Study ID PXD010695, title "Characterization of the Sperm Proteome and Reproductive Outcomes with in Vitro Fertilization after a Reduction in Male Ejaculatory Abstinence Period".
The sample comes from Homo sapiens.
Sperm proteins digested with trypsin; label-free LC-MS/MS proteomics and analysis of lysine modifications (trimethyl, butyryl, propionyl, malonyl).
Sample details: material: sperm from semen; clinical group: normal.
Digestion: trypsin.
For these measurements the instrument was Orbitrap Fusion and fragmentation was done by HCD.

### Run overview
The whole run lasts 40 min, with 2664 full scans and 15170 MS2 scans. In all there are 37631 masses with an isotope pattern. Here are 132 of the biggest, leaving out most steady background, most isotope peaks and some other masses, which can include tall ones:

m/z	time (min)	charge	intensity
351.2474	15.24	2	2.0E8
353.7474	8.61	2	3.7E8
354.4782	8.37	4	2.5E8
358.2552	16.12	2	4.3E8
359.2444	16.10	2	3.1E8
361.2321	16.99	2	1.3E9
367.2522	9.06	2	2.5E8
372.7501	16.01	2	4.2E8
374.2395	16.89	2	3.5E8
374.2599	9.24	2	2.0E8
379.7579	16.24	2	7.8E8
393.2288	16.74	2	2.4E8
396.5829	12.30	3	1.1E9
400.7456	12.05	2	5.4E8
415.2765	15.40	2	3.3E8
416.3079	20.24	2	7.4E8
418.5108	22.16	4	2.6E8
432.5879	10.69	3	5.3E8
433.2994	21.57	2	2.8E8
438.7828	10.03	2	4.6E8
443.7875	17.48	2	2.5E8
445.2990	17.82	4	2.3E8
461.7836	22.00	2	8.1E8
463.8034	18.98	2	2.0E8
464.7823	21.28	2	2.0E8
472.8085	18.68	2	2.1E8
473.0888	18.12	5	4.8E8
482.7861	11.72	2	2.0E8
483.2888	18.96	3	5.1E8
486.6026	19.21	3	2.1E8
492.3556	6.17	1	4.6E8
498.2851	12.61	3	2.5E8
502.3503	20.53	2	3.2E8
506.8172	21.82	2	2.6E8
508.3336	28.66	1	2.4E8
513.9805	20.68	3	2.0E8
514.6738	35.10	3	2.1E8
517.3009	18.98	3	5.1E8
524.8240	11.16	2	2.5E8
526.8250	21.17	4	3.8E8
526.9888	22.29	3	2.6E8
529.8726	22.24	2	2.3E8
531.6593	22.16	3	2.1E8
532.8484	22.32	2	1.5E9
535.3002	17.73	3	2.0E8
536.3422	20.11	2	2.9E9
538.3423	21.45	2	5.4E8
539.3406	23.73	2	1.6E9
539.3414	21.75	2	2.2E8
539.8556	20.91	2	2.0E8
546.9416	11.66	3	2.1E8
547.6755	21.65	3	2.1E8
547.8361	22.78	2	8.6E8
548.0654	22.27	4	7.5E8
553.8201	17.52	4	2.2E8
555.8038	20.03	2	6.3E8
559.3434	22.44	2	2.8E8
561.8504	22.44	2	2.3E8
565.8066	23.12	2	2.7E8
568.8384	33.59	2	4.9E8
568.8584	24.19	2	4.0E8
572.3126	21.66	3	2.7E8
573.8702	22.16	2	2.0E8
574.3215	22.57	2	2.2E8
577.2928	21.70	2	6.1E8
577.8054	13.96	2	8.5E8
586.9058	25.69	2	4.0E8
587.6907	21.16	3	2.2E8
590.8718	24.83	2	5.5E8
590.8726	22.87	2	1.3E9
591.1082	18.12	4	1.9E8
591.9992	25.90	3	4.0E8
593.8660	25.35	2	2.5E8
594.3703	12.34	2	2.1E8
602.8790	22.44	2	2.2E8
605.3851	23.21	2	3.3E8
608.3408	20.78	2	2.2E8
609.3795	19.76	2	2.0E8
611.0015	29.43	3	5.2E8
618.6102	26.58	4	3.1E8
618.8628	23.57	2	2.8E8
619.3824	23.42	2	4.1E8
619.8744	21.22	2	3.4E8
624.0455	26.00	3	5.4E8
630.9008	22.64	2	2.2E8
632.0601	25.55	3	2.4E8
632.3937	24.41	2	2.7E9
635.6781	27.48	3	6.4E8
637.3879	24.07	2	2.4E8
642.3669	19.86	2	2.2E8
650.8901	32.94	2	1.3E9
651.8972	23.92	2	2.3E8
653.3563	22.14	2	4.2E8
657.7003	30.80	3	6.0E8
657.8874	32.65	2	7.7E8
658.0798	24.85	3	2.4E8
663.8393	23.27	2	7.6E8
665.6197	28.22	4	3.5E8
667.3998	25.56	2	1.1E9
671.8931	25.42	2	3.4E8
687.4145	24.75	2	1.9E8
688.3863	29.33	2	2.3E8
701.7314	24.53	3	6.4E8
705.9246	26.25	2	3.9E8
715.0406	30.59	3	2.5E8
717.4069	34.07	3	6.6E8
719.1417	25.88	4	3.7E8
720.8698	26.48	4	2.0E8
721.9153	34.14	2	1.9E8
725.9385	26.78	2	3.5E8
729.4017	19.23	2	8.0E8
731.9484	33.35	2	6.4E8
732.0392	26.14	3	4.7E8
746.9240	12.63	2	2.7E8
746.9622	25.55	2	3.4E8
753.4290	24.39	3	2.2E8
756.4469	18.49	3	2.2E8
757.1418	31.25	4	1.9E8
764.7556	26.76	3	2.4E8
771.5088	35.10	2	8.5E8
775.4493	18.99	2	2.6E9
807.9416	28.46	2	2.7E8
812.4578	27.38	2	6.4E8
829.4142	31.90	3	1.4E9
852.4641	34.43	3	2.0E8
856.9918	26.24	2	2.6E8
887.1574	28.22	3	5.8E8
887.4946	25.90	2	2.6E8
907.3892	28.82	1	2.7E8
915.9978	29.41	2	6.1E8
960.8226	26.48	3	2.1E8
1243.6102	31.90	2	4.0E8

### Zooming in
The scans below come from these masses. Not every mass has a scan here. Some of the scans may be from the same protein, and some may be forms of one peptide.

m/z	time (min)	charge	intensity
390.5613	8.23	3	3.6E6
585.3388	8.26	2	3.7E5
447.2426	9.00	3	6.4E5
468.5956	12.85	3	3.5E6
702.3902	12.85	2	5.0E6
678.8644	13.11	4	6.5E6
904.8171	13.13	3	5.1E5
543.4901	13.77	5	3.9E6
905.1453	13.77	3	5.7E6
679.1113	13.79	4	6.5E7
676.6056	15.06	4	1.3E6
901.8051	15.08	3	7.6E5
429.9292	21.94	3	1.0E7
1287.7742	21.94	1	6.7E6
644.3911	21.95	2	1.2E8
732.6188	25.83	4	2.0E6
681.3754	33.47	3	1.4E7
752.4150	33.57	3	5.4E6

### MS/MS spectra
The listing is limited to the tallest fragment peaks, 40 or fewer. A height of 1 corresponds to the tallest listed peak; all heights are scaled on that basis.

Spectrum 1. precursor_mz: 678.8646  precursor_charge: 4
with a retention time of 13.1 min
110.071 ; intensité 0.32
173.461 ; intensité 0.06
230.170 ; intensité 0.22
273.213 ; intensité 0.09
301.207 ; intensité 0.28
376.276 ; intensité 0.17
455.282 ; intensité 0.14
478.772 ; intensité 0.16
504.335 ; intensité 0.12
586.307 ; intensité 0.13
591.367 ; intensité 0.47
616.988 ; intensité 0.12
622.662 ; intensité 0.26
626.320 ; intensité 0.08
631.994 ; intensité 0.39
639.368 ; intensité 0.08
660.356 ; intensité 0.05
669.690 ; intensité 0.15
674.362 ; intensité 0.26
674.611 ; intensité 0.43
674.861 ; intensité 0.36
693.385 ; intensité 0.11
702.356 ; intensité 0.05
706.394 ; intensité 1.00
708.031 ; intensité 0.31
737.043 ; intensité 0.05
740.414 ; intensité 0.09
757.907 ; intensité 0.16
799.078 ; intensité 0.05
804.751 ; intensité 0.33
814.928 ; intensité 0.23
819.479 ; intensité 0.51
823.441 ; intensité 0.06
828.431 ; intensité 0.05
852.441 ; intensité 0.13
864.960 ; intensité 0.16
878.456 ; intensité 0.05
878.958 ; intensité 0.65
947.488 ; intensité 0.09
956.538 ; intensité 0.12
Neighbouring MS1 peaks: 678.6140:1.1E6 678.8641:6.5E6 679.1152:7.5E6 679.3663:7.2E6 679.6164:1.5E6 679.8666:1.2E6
Peak assignments: 110.071 = Imm-H; 230.170 = tag ion; 273.213 = a1; 301.207 = b1; 376.276 = y1; 455.282 = b3; 478.772 = y6^2; 504.335 = y2; 591.367 = y3; 631.994 = b13^3; 639.368 = b5; 669.690 = b14^3; 674.362 = parent-H2O^4; 674.611 = parent-NH3^4; 674.861 = parent-NH3^4 M+1; 693.385 = b9^2; 706.394 = y4; 708.031 = b15^3; 737.043 = b16^3; 740.414 = b6; 757.907 = b10^2; 804.751 = y17^3; 814.928 = b11^2; 819.479 = y5; 878.958 = b12^2; 947.488 = b13^2; 956.538 = y6
Candidate: [TMT6plex]-APGPSTC[Carbamidomethyl]QK[TMT6plex]ENQHLDSQK[TMT6plex]
Match confidence: very strong, 99%
Source protein: A-kinase anchor protein 4 (AKAP4, Q5JQC9)

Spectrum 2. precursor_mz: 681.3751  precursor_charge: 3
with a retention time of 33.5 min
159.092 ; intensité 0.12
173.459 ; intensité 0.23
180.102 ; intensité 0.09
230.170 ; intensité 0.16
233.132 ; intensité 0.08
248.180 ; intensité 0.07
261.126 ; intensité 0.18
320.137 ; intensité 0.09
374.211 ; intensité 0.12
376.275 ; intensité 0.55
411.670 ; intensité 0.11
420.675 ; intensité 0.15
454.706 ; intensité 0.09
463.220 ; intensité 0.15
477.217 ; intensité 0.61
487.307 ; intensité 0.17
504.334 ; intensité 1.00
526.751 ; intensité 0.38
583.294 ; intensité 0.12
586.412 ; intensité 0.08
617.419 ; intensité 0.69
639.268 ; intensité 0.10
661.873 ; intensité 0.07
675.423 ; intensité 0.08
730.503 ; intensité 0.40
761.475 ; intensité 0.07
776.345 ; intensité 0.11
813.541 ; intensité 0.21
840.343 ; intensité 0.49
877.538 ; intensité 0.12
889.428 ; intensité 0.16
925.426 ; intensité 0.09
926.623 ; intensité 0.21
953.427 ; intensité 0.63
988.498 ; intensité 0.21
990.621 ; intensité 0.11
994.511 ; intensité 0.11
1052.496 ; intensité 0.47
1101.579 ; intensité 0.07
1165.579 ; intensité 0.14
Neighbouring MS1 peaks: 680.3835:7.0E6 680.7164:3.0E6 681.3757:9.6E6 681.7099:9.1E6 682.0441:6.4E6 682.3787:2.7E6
Peak assignments: 230.170 = tag ion; 233.132 = int(LM[Oxidation]-CO); 261.126 = int(LM[Oxidation]); 374.211 = int(LM[Oxidation]L); 376.275 = y1; 487.307 = y2-NH3; 504.334 = y2; 617.419 = y3; 639.268 = b3; 730.503 = y4; 813.541 = y5-CH4SO; 840.343 = b5; 877.538 = y5; 925.426 = a6; 926.623 = y6-CH4SO; 953.427 = b6; 990.621 = y6; 1052.496 = b7; 1165.579 = b8
Candidate: [TMT6plex]-M[Dioxidation]DMSNIVLM[Oxidation]LIQK[TMT6plex]
Match confidence: weak, 60%
Other possibilities: [TMT6plex]-MDM[Dioxidation]SNIVLM[Oxidation]LIQK[TMT6plex] - very weak, 30%
Source protein: A-kinase anchor protein 4 (AKAP4, Q5JQC9)

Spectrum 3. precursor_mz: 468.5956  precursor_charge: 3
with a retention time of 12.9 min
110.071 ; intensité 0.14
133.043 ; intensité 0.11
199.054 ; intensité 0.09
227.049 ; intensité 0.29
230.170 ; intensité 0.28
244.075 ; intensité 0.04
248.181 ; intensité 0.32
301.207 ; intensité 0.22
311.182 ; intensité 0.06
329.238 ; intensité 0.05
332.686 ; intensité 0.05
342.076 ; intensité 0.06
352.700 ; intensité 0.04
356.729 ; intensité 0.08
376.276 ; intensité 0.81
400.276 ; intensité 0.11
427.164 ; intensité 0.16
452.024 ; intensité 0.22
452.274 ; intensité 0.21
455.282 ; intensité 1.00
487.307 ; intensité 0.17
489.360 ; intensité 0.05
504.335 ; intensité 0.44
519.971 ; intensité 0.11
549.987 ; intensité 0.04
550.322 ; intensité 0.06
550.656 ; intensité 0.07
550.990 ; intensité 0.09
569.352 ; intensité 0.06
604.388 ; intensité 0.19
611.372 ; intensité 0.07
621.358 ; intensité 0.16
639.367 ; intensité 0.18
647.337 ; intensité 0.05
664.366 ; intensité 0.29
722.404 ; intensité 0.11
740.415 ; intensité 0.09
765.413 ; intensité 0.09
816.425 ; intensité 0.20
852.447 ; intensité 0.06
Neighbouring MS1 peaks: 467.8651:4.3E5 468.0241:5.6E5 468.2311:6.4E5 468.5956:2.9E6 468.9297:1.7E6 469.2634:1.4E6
Against scan 1, the neutral mass is about 1308.66 Da lighter. The peaks in common include scan 1's b1, b3, b5, b6, y1 and y2.
Peak assignments: 133.043 = Imm-C(cam); 230.170 = tag ion; 301.207 = b1; 332.686 = y3^2; 376.276 = y1; 455.282 = b3; 487.307 = y2-NH3; 504.335 = y2; 611.372 = a5; 621.358 = b5-H2O; 639.367 = b5; 647.337 = y3-NH3; 664.366 = y3; 722.404 = b6-H2O; 740.415 = b6; 765.413 = y4; 852.447 = y5
Candidate: [TMT6plex]-APGPSTC[Carbamidomethyl]QK[TMT6plex]
Match confidence: very strong, 99%
Source protein: A-kinase anchor protein 4 (AKAP4, Q5JQC9)

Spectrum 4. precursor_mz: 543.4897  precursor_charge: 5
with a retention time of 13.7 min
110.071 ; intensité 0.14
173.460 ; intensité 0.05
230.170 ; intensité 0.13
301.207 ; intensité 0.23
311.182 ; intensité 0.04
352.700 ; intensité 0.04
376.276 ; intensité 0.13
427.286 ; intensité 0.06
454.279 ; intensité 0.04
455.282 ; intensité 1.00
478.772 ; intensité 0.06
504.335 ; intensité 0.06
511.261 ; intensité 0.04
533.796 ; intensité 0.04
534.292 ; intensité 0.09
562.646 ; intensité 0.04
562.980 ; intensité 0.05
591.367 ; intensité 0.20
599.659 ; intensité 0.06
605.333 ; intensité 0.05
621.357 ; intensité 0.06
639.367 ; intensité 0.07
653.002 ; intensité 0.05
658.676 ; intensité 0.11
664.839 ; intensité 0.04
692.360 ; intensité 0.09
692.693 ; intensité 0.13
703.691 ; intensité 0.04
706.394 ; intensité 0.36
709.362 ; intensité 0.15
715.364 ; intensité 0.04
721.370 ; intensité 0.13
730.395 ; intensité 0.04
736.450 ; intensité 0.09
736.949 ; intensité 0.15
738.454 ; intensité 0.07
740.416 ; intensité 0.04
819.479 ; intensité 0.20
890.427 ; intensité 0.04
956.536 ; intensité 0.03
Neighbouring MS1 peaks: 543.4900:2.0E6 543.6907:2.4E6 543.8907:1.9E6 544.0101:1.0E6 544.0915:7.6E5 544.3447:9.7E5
Relative to scan 1, this peptide measures about 0.98 Da heavier. Recurring here: that scan's b6, y1, y2, y3, y4, y5, y6 and y6^2.
Peak assignments: 110.071 = Imm-H; 230.170 = tag ion; 301.207 = b1; 376.276 = y1; 427.286 = a3; 455.282 = b3; 478.772 = y6^2; 504.335 = y2; 533.796 = y7-H2O^2; 534.292 = y7-NH3^2; 562.646 = y10^3; 562.980 = y10^3 M+1; 591.367 = y3; 605.333 = y11^3; 621.357 = b5-H2O; 639.367 = b5; 658.676 = y12^3; 664.839 = y9^2; 692.360 = y13^3; 692.693 = y13^3 M+1; 706.394 = y4; 721.370 = y14^3; 730.395 = int(QK[TMT6plex]EN[Deamidated]); 740.416 = b6; 819.479 = y5; 956.536 = y6
Candidate: [TMT6plex]-APGPSTC[Carbamidomethyl]QK[TMT6plex]EN[Deamidated]QHLDSQK[TMT6plex]
Match confidence: moderate, 75%
Other possibilities: [TMT6plex]-APGPSTC[Carbamidomethyl]QK[TMT6plex]ENQ[Deamidated]HLDSQK[TMT6plex] - very weak, 10%; [TMT6plex]-APGPSTC[Carbamidomethyl]Q[Deamidated]K[TMT6plex]ENQHLDSQK[TMT6plex] - very weak, 5%
Source protein: A-kinase anchor protein 4 (AKAP4, Q5JQC9)

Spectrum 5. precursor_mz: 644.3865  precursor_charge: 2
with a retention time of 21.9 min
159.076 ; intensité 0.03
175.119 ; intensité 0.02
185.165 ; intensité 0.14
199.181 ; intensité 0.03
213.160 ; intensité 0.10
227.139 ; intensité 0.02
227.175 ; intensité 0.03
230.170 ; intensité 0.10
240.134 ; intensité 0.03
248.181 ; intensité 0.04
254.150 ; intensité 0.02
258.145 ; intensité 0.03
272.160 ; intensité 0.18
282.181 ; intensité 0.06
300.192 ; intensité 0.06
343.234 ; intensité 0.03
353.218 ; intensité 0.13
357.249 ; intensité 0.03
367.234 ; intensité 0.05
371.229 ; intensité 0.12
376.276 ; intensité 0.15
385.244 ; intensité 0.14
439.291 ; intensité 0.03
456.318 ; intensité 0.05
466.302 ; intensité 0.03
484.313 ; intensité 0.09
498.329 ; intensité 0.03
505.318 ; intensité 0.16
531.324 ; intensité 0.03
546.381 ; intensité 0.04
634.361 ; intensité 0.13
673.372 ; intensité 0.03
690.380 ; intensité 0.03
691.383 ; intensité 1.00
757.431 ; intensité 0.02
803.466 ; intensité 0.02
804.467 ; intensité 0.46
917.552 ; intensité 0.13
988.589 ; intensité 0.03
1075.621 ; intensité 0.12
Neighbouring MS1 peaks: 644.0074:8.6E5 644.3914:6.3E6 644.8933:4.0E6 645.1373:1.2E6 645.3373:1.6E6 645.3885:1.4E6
Peak assignments: 159.076 = int(SA); 185.165 = a2; 199.181 = int(LI-CO); 213.160 = b2; 227.175 = int(LI); 230.170 = tag ion; 240.134 = int(VSA-H2O); 254.150 = int(SAL-H2O); 258.145 = int(VSA); 272.160 = int(SAL); 282.181 = b3-H2O; 300.192 = b3; 343.234 = a4; 353.218 = b4-H2O; 371.229 = b4; 376.276 = y1; 385.244 = int(SALI); 456.318 = a5; 466.302 = b5-H2O; 484.313 = b5; 505.318 = y2; 634.361 = y3; 673.372 = y4-H2O; 691.383 = y4; 804.467 = y5; 917.552 = y6; 988.589 = y7; 1075.621 = y8
Candidate: LVSALIGEEK[TMT6plex]
Match confidence: strong, 90%
Source protein: A-kinase anchor protein 4 (AKAP4, Q5JQC9)

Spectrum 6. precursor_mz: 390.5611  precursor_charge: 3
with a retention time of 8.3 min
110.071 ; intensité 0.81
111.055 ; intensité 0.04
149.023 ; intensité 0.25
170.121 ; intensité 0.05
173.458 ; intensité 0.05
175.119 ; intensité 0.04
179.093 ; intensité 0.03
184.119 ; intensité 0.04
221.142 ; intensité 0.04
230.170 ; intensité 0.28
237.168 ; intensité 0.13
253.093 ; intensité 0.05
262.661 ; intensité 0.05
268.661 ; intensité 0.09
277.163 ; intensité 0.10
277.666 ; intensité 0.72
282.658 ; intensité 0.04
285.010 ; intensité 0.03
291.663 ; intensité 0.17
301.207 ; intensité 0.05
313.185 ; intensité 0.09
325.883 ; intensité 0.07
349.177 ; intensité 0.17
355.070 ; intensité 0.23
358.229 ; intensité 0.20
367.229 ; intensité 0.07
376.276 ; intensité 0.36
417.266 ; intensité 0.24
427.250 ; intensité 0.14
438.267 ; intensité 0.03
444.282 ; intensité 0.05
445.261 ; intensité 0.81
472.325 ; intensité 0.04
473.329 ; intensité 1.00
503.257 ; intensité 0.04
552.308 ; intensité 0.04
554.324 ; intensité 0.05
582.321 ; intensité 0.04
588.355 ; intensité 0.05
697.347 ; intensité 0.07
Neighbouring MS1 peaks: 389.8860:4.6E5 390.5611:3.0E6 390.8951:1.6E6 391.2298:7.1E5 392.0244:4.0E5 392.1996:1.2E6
Peak assignments: 110.071 = Imm-H; 230.170 = tag ion; 237.168 = y2^2; 253.093 = int(HD); 282.658 = b4-H2O^2; 291.663 = b4^2; 301.207 = b1; 349.177 = b5^2; 358.229 = b2; 376.276 = y1; 417.266 = a3; 427.250 = b3-H2O; 445.261 = b3; 473.329 = y2; 554.324 = a4; 582.321 = b4; 588.355 = y3; 697.347 = b5
Candidate: [TMT6plex]-AGSHDPK[TMT6plex]
Match confidence: very strong, 99%
Source protein: A-kinase anchor protein 4 (AKAP4, Q5JQC9)

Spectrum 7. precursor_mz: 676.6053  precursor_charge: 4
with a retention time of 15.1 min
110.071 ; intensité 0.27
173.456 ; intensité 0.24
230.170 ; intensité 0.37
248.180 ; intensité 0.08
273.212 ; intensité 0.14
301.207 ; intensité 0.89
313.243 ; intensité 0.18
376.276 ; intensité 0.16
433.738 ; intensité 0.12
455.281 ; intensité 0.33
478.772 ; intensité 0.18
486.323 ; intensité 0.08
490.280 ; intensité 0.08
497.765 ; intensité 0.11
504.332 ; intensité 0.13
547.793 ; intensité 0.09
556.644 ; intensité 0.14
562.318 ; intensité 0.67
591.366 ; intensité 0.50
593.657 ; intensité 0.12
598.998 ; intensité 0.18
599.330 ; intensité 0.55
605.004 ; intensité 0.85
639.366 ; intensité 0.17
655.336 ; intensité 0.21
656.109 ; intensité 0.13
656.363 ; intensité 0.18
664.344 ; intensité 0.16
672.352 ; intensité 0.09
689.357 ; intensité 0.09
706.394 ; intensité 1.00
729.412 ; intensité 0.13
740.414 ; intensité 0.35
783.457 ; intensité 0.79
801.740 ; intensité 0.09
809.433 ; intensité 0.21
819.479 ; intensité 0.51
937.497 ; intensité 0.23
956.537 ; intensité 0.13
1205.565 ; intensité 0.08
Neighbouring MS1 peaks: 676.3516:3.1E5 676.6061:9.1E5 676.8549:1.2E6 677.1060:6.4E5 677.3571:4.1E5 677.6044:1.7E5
Against scan 1, the neutral mass is about 9.04 Da lighter. The peaks in common include that scan's b6, y1, y2, y3, y4, y5, y6 and y6^2. Shifted by that mass, divided by the ion's charge: scan 1's y17^3 to 801.740.
Peak assignments: 110.071 = Imm-H; 230.170 = tag ion; 273.212 = a1; 301.207 = b1; 376.276 = y1; 455.281 = b3; 478.772 = y6^2; 486.323 = y2-H2O; 504.332 = y2; 562.318 = y10^3; 591.366 = y3; 605.004 = y11^3; 639.366 = b5; 655.336 = y12^3; 664.344 = y9^2; 672.352 = parent-NH3^4; 706.394 = y4; 729.412 = int(QK[TMT6plex]EN); 740.414 = b6; 801.740 = y17^3; 819.479 = y5; 956.537 = y6
Candidate: [TMT6plex]-APGPSTC[Trioxidation]QK[TMT6plex]ENQHLDSQK[TMT6plex]
Match confidence: strong, 85%
Source protein: A-kinase anchor protein 4 (AKAP4, Q5JQC9)

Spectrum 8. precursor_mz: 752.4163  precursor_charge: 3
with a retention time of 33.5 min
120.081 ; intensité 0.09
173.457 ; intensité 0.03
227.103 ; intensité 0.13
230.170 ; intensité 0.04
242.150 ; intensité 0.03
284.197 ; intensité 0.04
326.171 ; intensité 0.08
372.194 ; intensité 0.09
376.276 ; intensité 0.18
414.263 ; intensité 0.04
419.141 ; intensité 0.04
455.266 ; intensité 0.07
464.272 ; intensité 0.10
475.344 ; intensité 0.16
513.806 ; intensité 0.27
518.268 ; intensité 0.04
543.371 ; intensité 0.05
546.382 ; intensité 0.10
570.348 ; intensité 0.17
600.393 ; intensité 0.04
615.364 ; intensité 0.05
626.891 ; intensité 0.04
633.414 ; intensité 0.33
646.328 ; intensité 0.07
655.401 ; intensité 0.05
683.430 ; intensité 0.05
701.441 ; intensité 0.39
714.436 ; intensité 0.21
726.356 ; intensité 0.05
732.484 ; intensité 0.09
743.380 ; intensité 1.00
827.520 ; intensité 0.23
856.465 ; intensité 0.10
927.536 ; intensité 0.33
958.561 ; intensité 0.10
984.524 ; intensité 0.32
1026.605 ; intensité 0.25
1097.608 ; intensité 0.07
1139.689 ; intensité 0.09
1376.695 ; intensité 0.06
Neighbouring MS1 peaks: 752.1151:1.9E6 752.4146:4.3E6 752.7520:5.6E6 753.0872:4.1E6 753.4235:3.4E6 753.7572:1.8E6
Peak assignments: 120.081 = Imm-F; 230.170 = tag ion; 376.276 = y1; 419.141 = int(TDSD); 475.344 = y2; 546.382 = y3; 615.364 = b4; 633.414 = y4; 714.436 = b5; 732.484 = y5; 827.520 = b6; 958.561 = b7; 1376.695 = b11
Candidate: [TMT6plex]-NITGVLMTDSDFVSAVK[TMT6plex]
Match confidence: very strong, 99%
Source protein: A-kinase anchor protein 4 (AKAP4, Q5JQC9)

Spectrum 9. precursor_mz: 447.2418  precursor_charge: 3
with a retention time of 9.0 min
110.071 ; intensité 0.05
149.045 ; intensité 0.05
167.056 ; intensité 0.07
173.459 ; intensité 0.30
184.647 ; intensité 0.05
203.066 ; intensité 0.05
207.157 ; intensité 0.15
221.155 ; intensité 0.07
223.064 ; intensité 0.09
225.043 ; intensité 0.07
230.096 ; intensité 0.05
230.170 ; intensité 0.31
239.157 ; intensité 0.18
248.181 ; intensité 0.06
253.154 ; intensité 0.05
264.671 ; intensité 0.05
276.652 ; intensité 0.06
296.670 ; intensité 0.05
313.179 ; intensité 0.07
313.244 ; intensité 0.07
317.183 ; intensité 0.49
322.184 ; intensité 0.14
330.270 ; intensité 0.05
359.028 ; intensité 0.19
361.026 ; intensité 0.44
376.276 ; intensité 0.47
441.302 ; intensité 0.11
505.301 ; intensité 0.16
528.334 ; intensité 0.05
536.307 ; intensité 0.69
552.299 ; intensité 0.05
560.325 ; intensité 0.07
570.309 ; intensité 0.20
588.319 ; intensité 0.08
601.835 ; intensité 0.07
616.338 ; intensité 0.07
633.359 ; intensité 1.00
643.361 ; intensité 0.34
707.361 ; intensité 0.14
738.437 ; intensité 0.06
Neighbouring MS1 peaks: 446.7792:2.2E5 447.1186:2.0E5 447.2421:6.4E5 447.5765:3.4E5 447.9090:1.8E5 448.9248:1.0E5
Peak assignments: 203.066 = int(SD); 230.170 = tag ion; 253.154 = b2^2; 296.670 = b3^2; 317.183 = y3^2; 376.276 = y1; 441.302 = b2-CH4SO; 505.301 = b2; 528.334 = b3-CH4SO; 536.307 = y2; 560.325 = int(K[TMT6plex]SD); 616.338 = y3-NH3; 633.359 = y3; 643.361 = b4-CH4SO; 707.361 = b4
Candidate: M[Oxidation]K[TMT6plex]SDPC[Carbamidomethyl]K[TMT6plex]
Match confidence: strong, 95%
Source protein: A-kinase anchor protein 4 (AKAP4, Q5JQC9)

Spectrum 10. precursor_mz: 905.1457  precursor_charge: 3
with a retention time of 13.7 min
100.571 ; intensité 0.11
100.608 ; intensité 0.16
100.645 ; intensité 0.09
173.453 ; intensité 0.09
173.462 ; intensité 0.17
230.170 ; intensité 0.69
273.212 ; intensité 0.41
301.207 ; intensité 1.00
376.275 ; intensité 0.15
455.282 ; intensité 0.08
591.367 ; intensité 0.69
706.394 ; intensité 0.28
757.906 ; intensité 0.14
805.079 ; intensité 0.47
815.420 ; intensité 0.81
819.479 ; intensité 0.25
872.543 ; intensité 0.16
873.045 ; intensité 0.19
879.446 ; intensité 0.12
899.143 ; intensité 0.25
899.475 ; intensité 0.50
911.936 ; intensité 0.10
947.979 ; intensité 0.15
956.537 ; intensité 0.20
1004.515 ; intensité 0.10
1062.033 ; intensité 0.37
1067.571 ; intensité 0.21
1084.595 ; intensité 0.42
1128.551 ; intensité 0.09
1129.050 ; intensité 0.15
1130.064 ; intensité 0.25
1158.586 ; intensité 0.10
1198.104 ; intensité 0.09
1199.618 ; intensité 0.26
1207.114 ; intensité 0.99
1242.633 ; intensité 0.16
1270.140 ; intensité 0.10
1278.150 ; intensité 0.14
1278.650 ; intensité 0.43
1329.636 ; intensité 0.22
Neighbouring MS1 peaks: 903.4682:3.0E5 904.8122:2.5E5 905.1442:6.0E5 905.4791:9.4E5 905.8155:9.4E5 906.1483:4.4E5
Relative to scan 1, the neutral mass is about 0.99 Da heavier. Recurring here: scan 1's b1, b3, b10^2, y1, y3, y4, y5 and y6. Moved by the same mass, divided by the ion's charge: scan 1's b11^2 to 815.420, b12^2 to 879.446, b13^2 to 947.979, y17^3 to 805.079.
Peak assignments: 230.170 = tag ion; 273.212 = a1; 301.207 = b1; 376.275 = y1; 455.282 = b3; 591.367 = y3; 706.394 = y4; 757.906 = b10^2; 805.079 = y17^3; 815.420 = b11^2; 819.479 = y5; 879.446 = b12^2; 899.143 = parent-H2O^3; 899.475 = parent-NH3^3; 947.979 = b13^2; 956.537 = y6; 1004.515 = b14^2; 1062.033 = b15^2; 1067.571 = y7-NH3; 1084.595 = y7; 1158.586 = y16^2; 1198.104 = y17-H2O^2; 1199.618 = y8; 1207.114 = y17^2
Candidate: [TMT6plex]-APGPSTC[Carbamidomethyl]QK[TMT6plex]EN[Deamidated]QHLDSQK[TMT6plex]
Match confidence: very strong, 99%
Source protein: A-kinase anchor protein 4 (AKAP4, Q5JQC9)

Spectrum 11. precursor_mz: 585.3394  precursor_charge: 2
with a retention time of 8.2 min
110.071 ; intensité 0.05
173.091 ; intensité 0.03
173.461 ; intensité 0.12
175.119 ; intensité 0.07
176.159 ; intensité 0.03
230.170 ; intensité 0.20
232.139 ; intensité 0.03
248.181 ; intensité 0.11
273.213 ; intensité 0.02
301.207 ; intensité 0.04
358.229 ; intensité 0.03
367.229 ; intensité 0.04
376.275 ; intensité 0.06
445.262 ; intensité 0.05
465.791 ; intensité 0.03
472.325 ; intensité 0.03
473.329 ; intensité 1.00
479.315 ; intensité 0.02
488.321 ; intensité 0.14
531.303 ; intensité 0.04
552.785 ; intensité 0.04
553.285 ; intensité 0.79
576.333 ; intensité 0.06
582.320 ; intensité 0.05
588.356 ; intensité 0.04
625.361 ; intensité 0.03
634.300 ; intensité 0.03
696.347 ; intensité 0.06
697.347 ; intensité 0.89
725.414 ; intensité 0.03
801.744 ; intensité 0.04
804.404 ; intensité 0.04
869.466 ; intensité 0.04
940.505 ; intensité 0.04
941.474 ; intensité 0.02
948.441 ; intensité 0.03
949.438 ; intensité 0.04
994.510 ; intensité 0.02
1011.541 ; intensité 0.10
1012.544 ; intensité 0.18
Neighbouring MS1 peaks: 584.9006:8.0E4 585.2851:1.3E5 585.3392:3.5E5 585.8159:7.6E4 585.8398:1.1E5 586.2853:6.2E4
Same neutral mass as scan 6, at another charge and at about the same time. Recurring here: that scan's b1, b2, b3, b4, b5, y1, y2 and y3.
Peak assignments: 110.071 = Imm-H; 230.170 = tag ion; 273.213 = a1; 301.207 = b1; 358.229 = b2; 376.275 = y1; 445.262 = b3; 473.329 = y2; 576.333 = parent-H2O^2; 582.320 = b4; 588.356 = y3; 697.347 = b5; 725.414 = y4; 869.466 = y6
Candidate: [TMT6plex]-AGSHDPK[TMT6plex]
Match confidence: very strong, 99%
Source protein: A-kinase anchor protein 4 (AKAP4, Q5JQC9)

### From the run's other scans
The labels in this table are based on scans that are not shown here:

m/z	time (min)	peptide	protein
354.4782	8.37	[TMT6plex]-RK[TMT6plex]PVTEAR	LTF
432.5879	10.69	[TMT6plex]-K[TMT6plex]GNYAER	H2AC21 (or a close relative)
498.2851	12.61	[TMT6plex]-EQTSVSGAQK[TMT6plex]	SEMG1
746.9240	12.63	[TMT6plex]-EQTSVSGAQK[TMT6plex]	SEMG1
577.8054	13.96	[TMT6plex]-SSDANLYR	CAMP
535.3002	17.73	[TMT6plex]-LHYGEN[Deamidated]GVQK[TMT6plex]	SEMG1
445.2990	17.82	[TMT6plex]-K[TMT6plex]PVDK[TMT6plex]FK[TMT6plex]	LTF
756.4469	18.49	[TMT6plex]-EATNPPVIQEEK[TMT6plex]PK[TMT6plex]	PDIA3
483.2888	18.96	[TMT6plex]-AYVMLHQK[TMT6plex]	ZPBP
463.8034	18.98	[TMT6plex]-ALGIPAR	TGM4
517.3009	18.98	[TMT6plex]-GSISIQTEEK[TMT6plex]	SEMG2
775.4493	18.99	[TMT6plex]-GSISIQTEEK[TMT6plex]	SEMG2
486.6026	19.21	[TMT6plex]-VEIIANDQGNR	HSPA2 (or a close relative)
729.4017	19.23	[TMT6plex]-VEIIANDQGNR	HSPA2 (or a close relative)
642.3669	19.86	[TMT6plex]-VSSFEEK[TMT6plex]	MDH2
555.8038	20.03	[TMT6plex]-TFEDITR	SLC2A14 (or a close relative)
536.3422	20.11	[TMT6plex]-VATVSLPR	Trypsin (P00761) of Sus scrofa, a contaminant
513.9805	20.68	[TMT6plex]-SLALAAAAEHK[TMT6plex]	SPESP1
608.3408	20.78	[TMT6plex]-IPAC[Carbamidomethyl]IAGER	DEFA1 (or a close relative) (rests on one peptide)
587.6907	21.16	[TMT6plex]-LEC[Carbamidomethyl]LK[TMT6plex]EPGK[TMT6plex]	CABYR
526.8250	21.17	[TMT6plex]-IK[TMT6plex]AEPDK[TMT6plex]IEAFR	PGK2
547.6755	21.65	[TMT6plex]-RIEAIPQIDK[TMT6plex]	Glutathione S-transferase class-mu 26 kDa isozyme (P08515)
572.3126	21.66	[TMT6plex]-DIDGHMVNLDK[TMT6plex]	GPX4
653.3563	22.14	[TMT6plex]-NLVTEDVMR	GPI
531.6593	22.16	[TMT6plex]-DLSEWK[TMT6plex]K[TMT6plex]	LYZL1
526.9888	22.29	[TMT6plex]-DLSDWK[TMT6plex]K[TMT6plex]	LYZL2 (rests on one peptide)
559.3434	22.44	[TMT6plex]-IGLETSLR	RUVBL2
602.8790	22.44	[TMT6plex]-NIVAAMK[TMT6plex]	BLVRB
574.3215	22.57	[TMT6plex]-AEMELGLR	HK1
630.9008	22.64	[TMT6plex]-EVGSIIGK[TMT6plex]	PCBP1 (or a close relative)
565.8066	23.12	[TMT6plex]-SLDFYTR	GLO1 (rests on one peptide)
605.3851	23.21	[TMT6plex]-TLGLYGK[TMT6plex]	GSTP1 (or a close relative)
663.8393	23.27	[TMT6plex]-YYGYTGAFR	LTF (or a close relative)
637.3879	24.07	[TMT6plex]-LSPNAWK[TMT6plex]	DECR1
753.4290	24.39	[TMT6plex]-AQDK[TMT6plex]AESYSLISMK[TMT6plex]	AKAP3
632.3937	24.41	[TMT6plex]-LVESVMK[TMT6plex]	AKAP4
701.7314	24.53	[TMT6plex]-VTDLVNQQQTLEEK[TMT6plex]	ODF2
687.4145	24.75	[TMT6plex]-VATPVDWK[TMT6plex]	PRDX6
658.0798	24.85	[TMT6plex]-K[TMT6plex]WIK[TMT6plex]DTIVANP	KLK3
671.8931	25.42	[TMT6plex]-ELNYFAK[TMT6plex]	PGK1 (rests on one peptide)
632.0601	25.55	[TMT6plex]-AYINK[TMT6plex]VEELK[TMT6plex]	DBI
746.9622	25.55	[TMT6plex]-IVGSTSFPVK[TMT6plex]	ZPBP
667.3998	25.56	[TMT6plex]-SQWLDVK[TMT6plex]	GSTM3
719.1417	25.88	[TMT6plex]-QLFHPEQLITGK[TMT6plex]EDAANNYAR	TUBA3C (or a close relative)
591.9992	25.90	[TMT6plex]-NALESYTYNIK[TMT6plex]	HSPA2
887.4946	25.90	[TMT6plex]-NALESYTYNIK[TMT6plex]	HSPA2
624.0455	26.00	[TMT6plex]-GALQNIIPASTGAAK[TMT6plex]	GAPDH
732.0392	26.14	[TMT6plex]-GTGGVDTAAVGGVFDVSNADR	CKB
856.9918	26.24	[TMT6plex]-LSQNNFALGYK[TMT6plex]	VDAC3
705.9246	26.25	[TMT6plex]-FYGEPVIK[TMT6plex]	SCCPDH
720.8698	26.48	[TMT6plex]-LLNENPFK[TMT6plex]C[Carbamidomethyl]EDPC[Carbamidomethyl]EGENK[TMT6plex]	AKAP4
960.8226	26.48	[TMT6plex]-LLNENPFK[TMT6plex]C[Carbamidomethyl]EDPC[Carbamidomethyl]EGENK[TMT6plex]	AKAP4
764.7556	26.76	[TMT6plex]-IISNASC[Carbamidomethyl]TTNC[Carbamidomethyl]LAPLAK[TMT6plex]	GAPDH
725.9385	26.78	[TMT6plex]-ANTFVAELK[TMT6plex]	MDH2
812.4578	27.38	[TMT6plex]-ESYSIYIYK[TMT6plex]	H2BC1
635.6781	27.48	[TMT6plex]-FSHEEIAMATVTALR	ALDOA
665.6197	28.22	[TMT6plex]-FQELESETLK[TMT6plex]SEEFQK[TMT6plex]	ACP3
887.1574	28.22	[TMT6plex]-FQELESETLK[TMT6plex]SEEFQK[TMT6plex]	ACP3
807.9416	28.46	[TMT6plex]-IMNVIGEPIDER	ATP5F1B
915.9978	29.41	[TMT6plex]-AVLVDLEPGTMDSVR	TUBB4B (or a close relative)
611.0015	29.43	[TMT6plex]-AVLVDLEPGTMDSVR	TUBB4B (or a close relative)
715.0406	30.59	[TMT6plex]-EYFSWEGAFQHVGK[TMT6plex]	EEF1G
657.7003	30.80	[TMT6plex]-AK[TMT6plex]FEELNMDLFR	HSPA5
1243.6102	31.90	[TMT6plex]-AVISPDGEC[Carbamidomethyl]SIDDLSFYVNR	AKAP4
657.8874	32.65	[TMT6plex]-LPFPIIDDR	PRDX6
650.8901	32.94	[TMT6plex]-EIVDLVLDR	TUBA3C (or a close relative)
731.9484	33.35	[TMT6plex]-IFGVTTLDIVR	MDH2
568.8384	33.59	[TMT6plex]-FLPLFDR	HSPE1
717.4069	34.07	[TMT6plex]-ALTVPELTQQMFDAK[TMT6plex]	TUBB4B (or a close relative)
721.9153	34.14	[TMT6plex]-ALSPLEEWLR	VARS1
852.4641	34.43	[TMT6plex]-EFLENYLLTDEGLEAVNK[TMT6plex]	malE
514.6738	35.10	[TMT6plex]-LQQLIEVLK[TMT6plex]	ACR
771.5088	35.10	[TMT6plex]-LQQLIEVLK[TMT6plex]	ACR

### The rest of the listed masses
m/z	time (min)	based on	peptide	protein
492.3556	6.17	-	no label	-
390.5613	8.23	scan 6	[TMT6plex]-AGSHDPK[TMT6plex]	AKAP4
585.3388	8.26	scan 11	[TMT6plex]-AGSHDPK[TMT6plex]	AKAP4
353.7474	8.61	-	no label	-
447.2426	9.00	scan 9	M[Oxidation]K[TMT6plex]SDPC[Carbamidomethyl]K[TMT6plex]	AKAP4
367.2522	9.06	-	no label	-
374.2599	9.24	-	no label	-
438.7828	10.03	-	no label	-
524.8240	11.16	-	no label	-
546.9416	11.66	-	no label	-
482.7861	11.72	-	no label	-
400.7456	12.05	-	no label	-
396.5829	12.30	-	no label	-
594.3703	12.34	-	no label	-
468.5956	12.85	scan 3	[TMT6plex]-APGPSTC[Carbamidomethyl]QK[TMT6plex]	AKAP4
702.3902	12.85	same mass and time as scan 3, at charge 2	[TMT6plex]-APGPSTC[Carbamidomethyl]QK[TMT6plex]	AKAP4
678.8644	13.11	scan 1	[TMT6plex]-APGPSTC[Carbamidomethyl]QK[TMT6plex]ENQHLDSQK[TMT6plex]	AKAP4
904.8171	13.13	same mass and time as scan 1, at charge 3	[TMT6plex]-APGPSTC[Carbamidomethyl]QK[TMT6plex]ENQHLDSQK[TMT6plex]	AKAP4
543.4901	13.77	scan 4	[TMT6plex]-APGPSTC[Carbamidomethyl]QK[TMT6plex]EN[Deamidated]QHLDSQK[TMT6plex] (site uncertain)	AKAP4
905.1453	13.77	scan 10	[TMT6plex]-APGPSTC[Carbamidomethyl]QK[TMT6plex]EN[Deamidated]QHLDSQK[TMT6plex]	AKAP4
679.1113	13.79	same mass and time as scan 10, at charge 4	[TMT6plex]-APGPSTC[Carbamidomethyl]QK[TMT6plex]EN[Deamidated]QHLDSQK[TMT6plex]	AKAP4
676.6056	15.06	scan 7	[TMT6plex]-APGPSTC[Trioxidation]QK[TMT6plex]ENQHLDSQK[TMT6plex]	AKAP4
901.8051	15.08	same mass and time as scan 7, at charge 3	[TMT6plex]-APGPSTC[Trioxidation]QK[TMT6plex]ENQHLDSQK[TMT6plex]	AKAP4
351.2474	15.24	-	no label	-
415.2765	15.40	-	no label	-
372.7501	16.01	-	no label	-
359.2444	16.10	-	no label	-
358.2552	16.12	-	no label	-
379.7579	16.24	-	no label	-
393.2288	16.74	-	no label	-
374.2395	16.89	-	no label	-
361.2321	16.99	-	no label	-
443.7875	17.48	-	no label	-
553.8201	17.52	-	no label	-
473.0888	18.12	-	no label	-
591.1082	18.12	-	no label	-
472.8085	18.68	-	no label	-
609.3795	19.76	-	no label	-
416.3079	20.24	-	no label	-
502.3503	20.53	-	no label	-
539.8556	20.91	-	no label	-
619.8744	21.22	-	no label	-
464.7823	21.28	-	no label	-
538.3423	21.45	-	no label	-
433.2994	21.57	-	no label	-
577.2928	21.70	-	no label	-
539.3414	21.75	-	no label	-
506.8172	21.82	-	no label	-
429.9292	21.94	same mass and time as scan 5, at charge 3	LVSALIGEEK[TMT6plex]	AKAP4
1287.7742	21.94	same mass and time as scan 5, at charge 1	LVSALIGEEK[TMT6plex]	AKAP4
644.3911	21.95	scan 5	LVSALIGEEK[TMT6plex]	AKAP4
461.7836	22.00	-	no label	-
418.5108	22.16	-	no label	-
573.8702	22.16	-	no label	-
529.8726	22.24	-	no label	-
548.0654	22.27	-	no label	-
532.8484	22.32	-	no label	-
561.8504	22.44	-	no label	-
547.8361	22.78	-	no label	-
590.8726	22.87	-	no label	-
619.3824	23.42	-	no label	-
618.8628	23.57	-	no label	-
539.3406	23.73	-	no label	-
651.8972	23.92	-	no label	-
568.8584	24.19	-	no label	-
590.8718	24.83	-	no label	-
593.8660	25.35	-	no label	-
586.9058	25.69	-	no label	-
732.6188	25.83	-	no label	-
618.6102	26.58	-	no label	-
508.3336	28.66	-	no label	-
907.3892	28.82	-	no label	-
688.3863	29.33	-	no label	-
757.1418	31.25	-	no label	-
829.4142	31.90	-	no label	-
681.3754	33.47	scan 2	[TMT6plex]-M[Dioxidation]DMSNIVLM[Oxidation]LIQK[TMT6plex] (site uncertain)	AKAP4
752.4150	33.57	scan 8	[TMT6plex]-NITGVLMTDSDFVSAVK[TMT6plex]	AKAP4

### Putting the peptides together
- Scans 1, 2, 3, 4, 5, 6, 7, 8, 9, 10 and 11: 7 peptides of A-kinase anchor protein 4 (AKAP4, Q5JQC9). These scans cover residues 392-408, 430-439, 453-459, 482-488 and 606-636 of its 854 residues.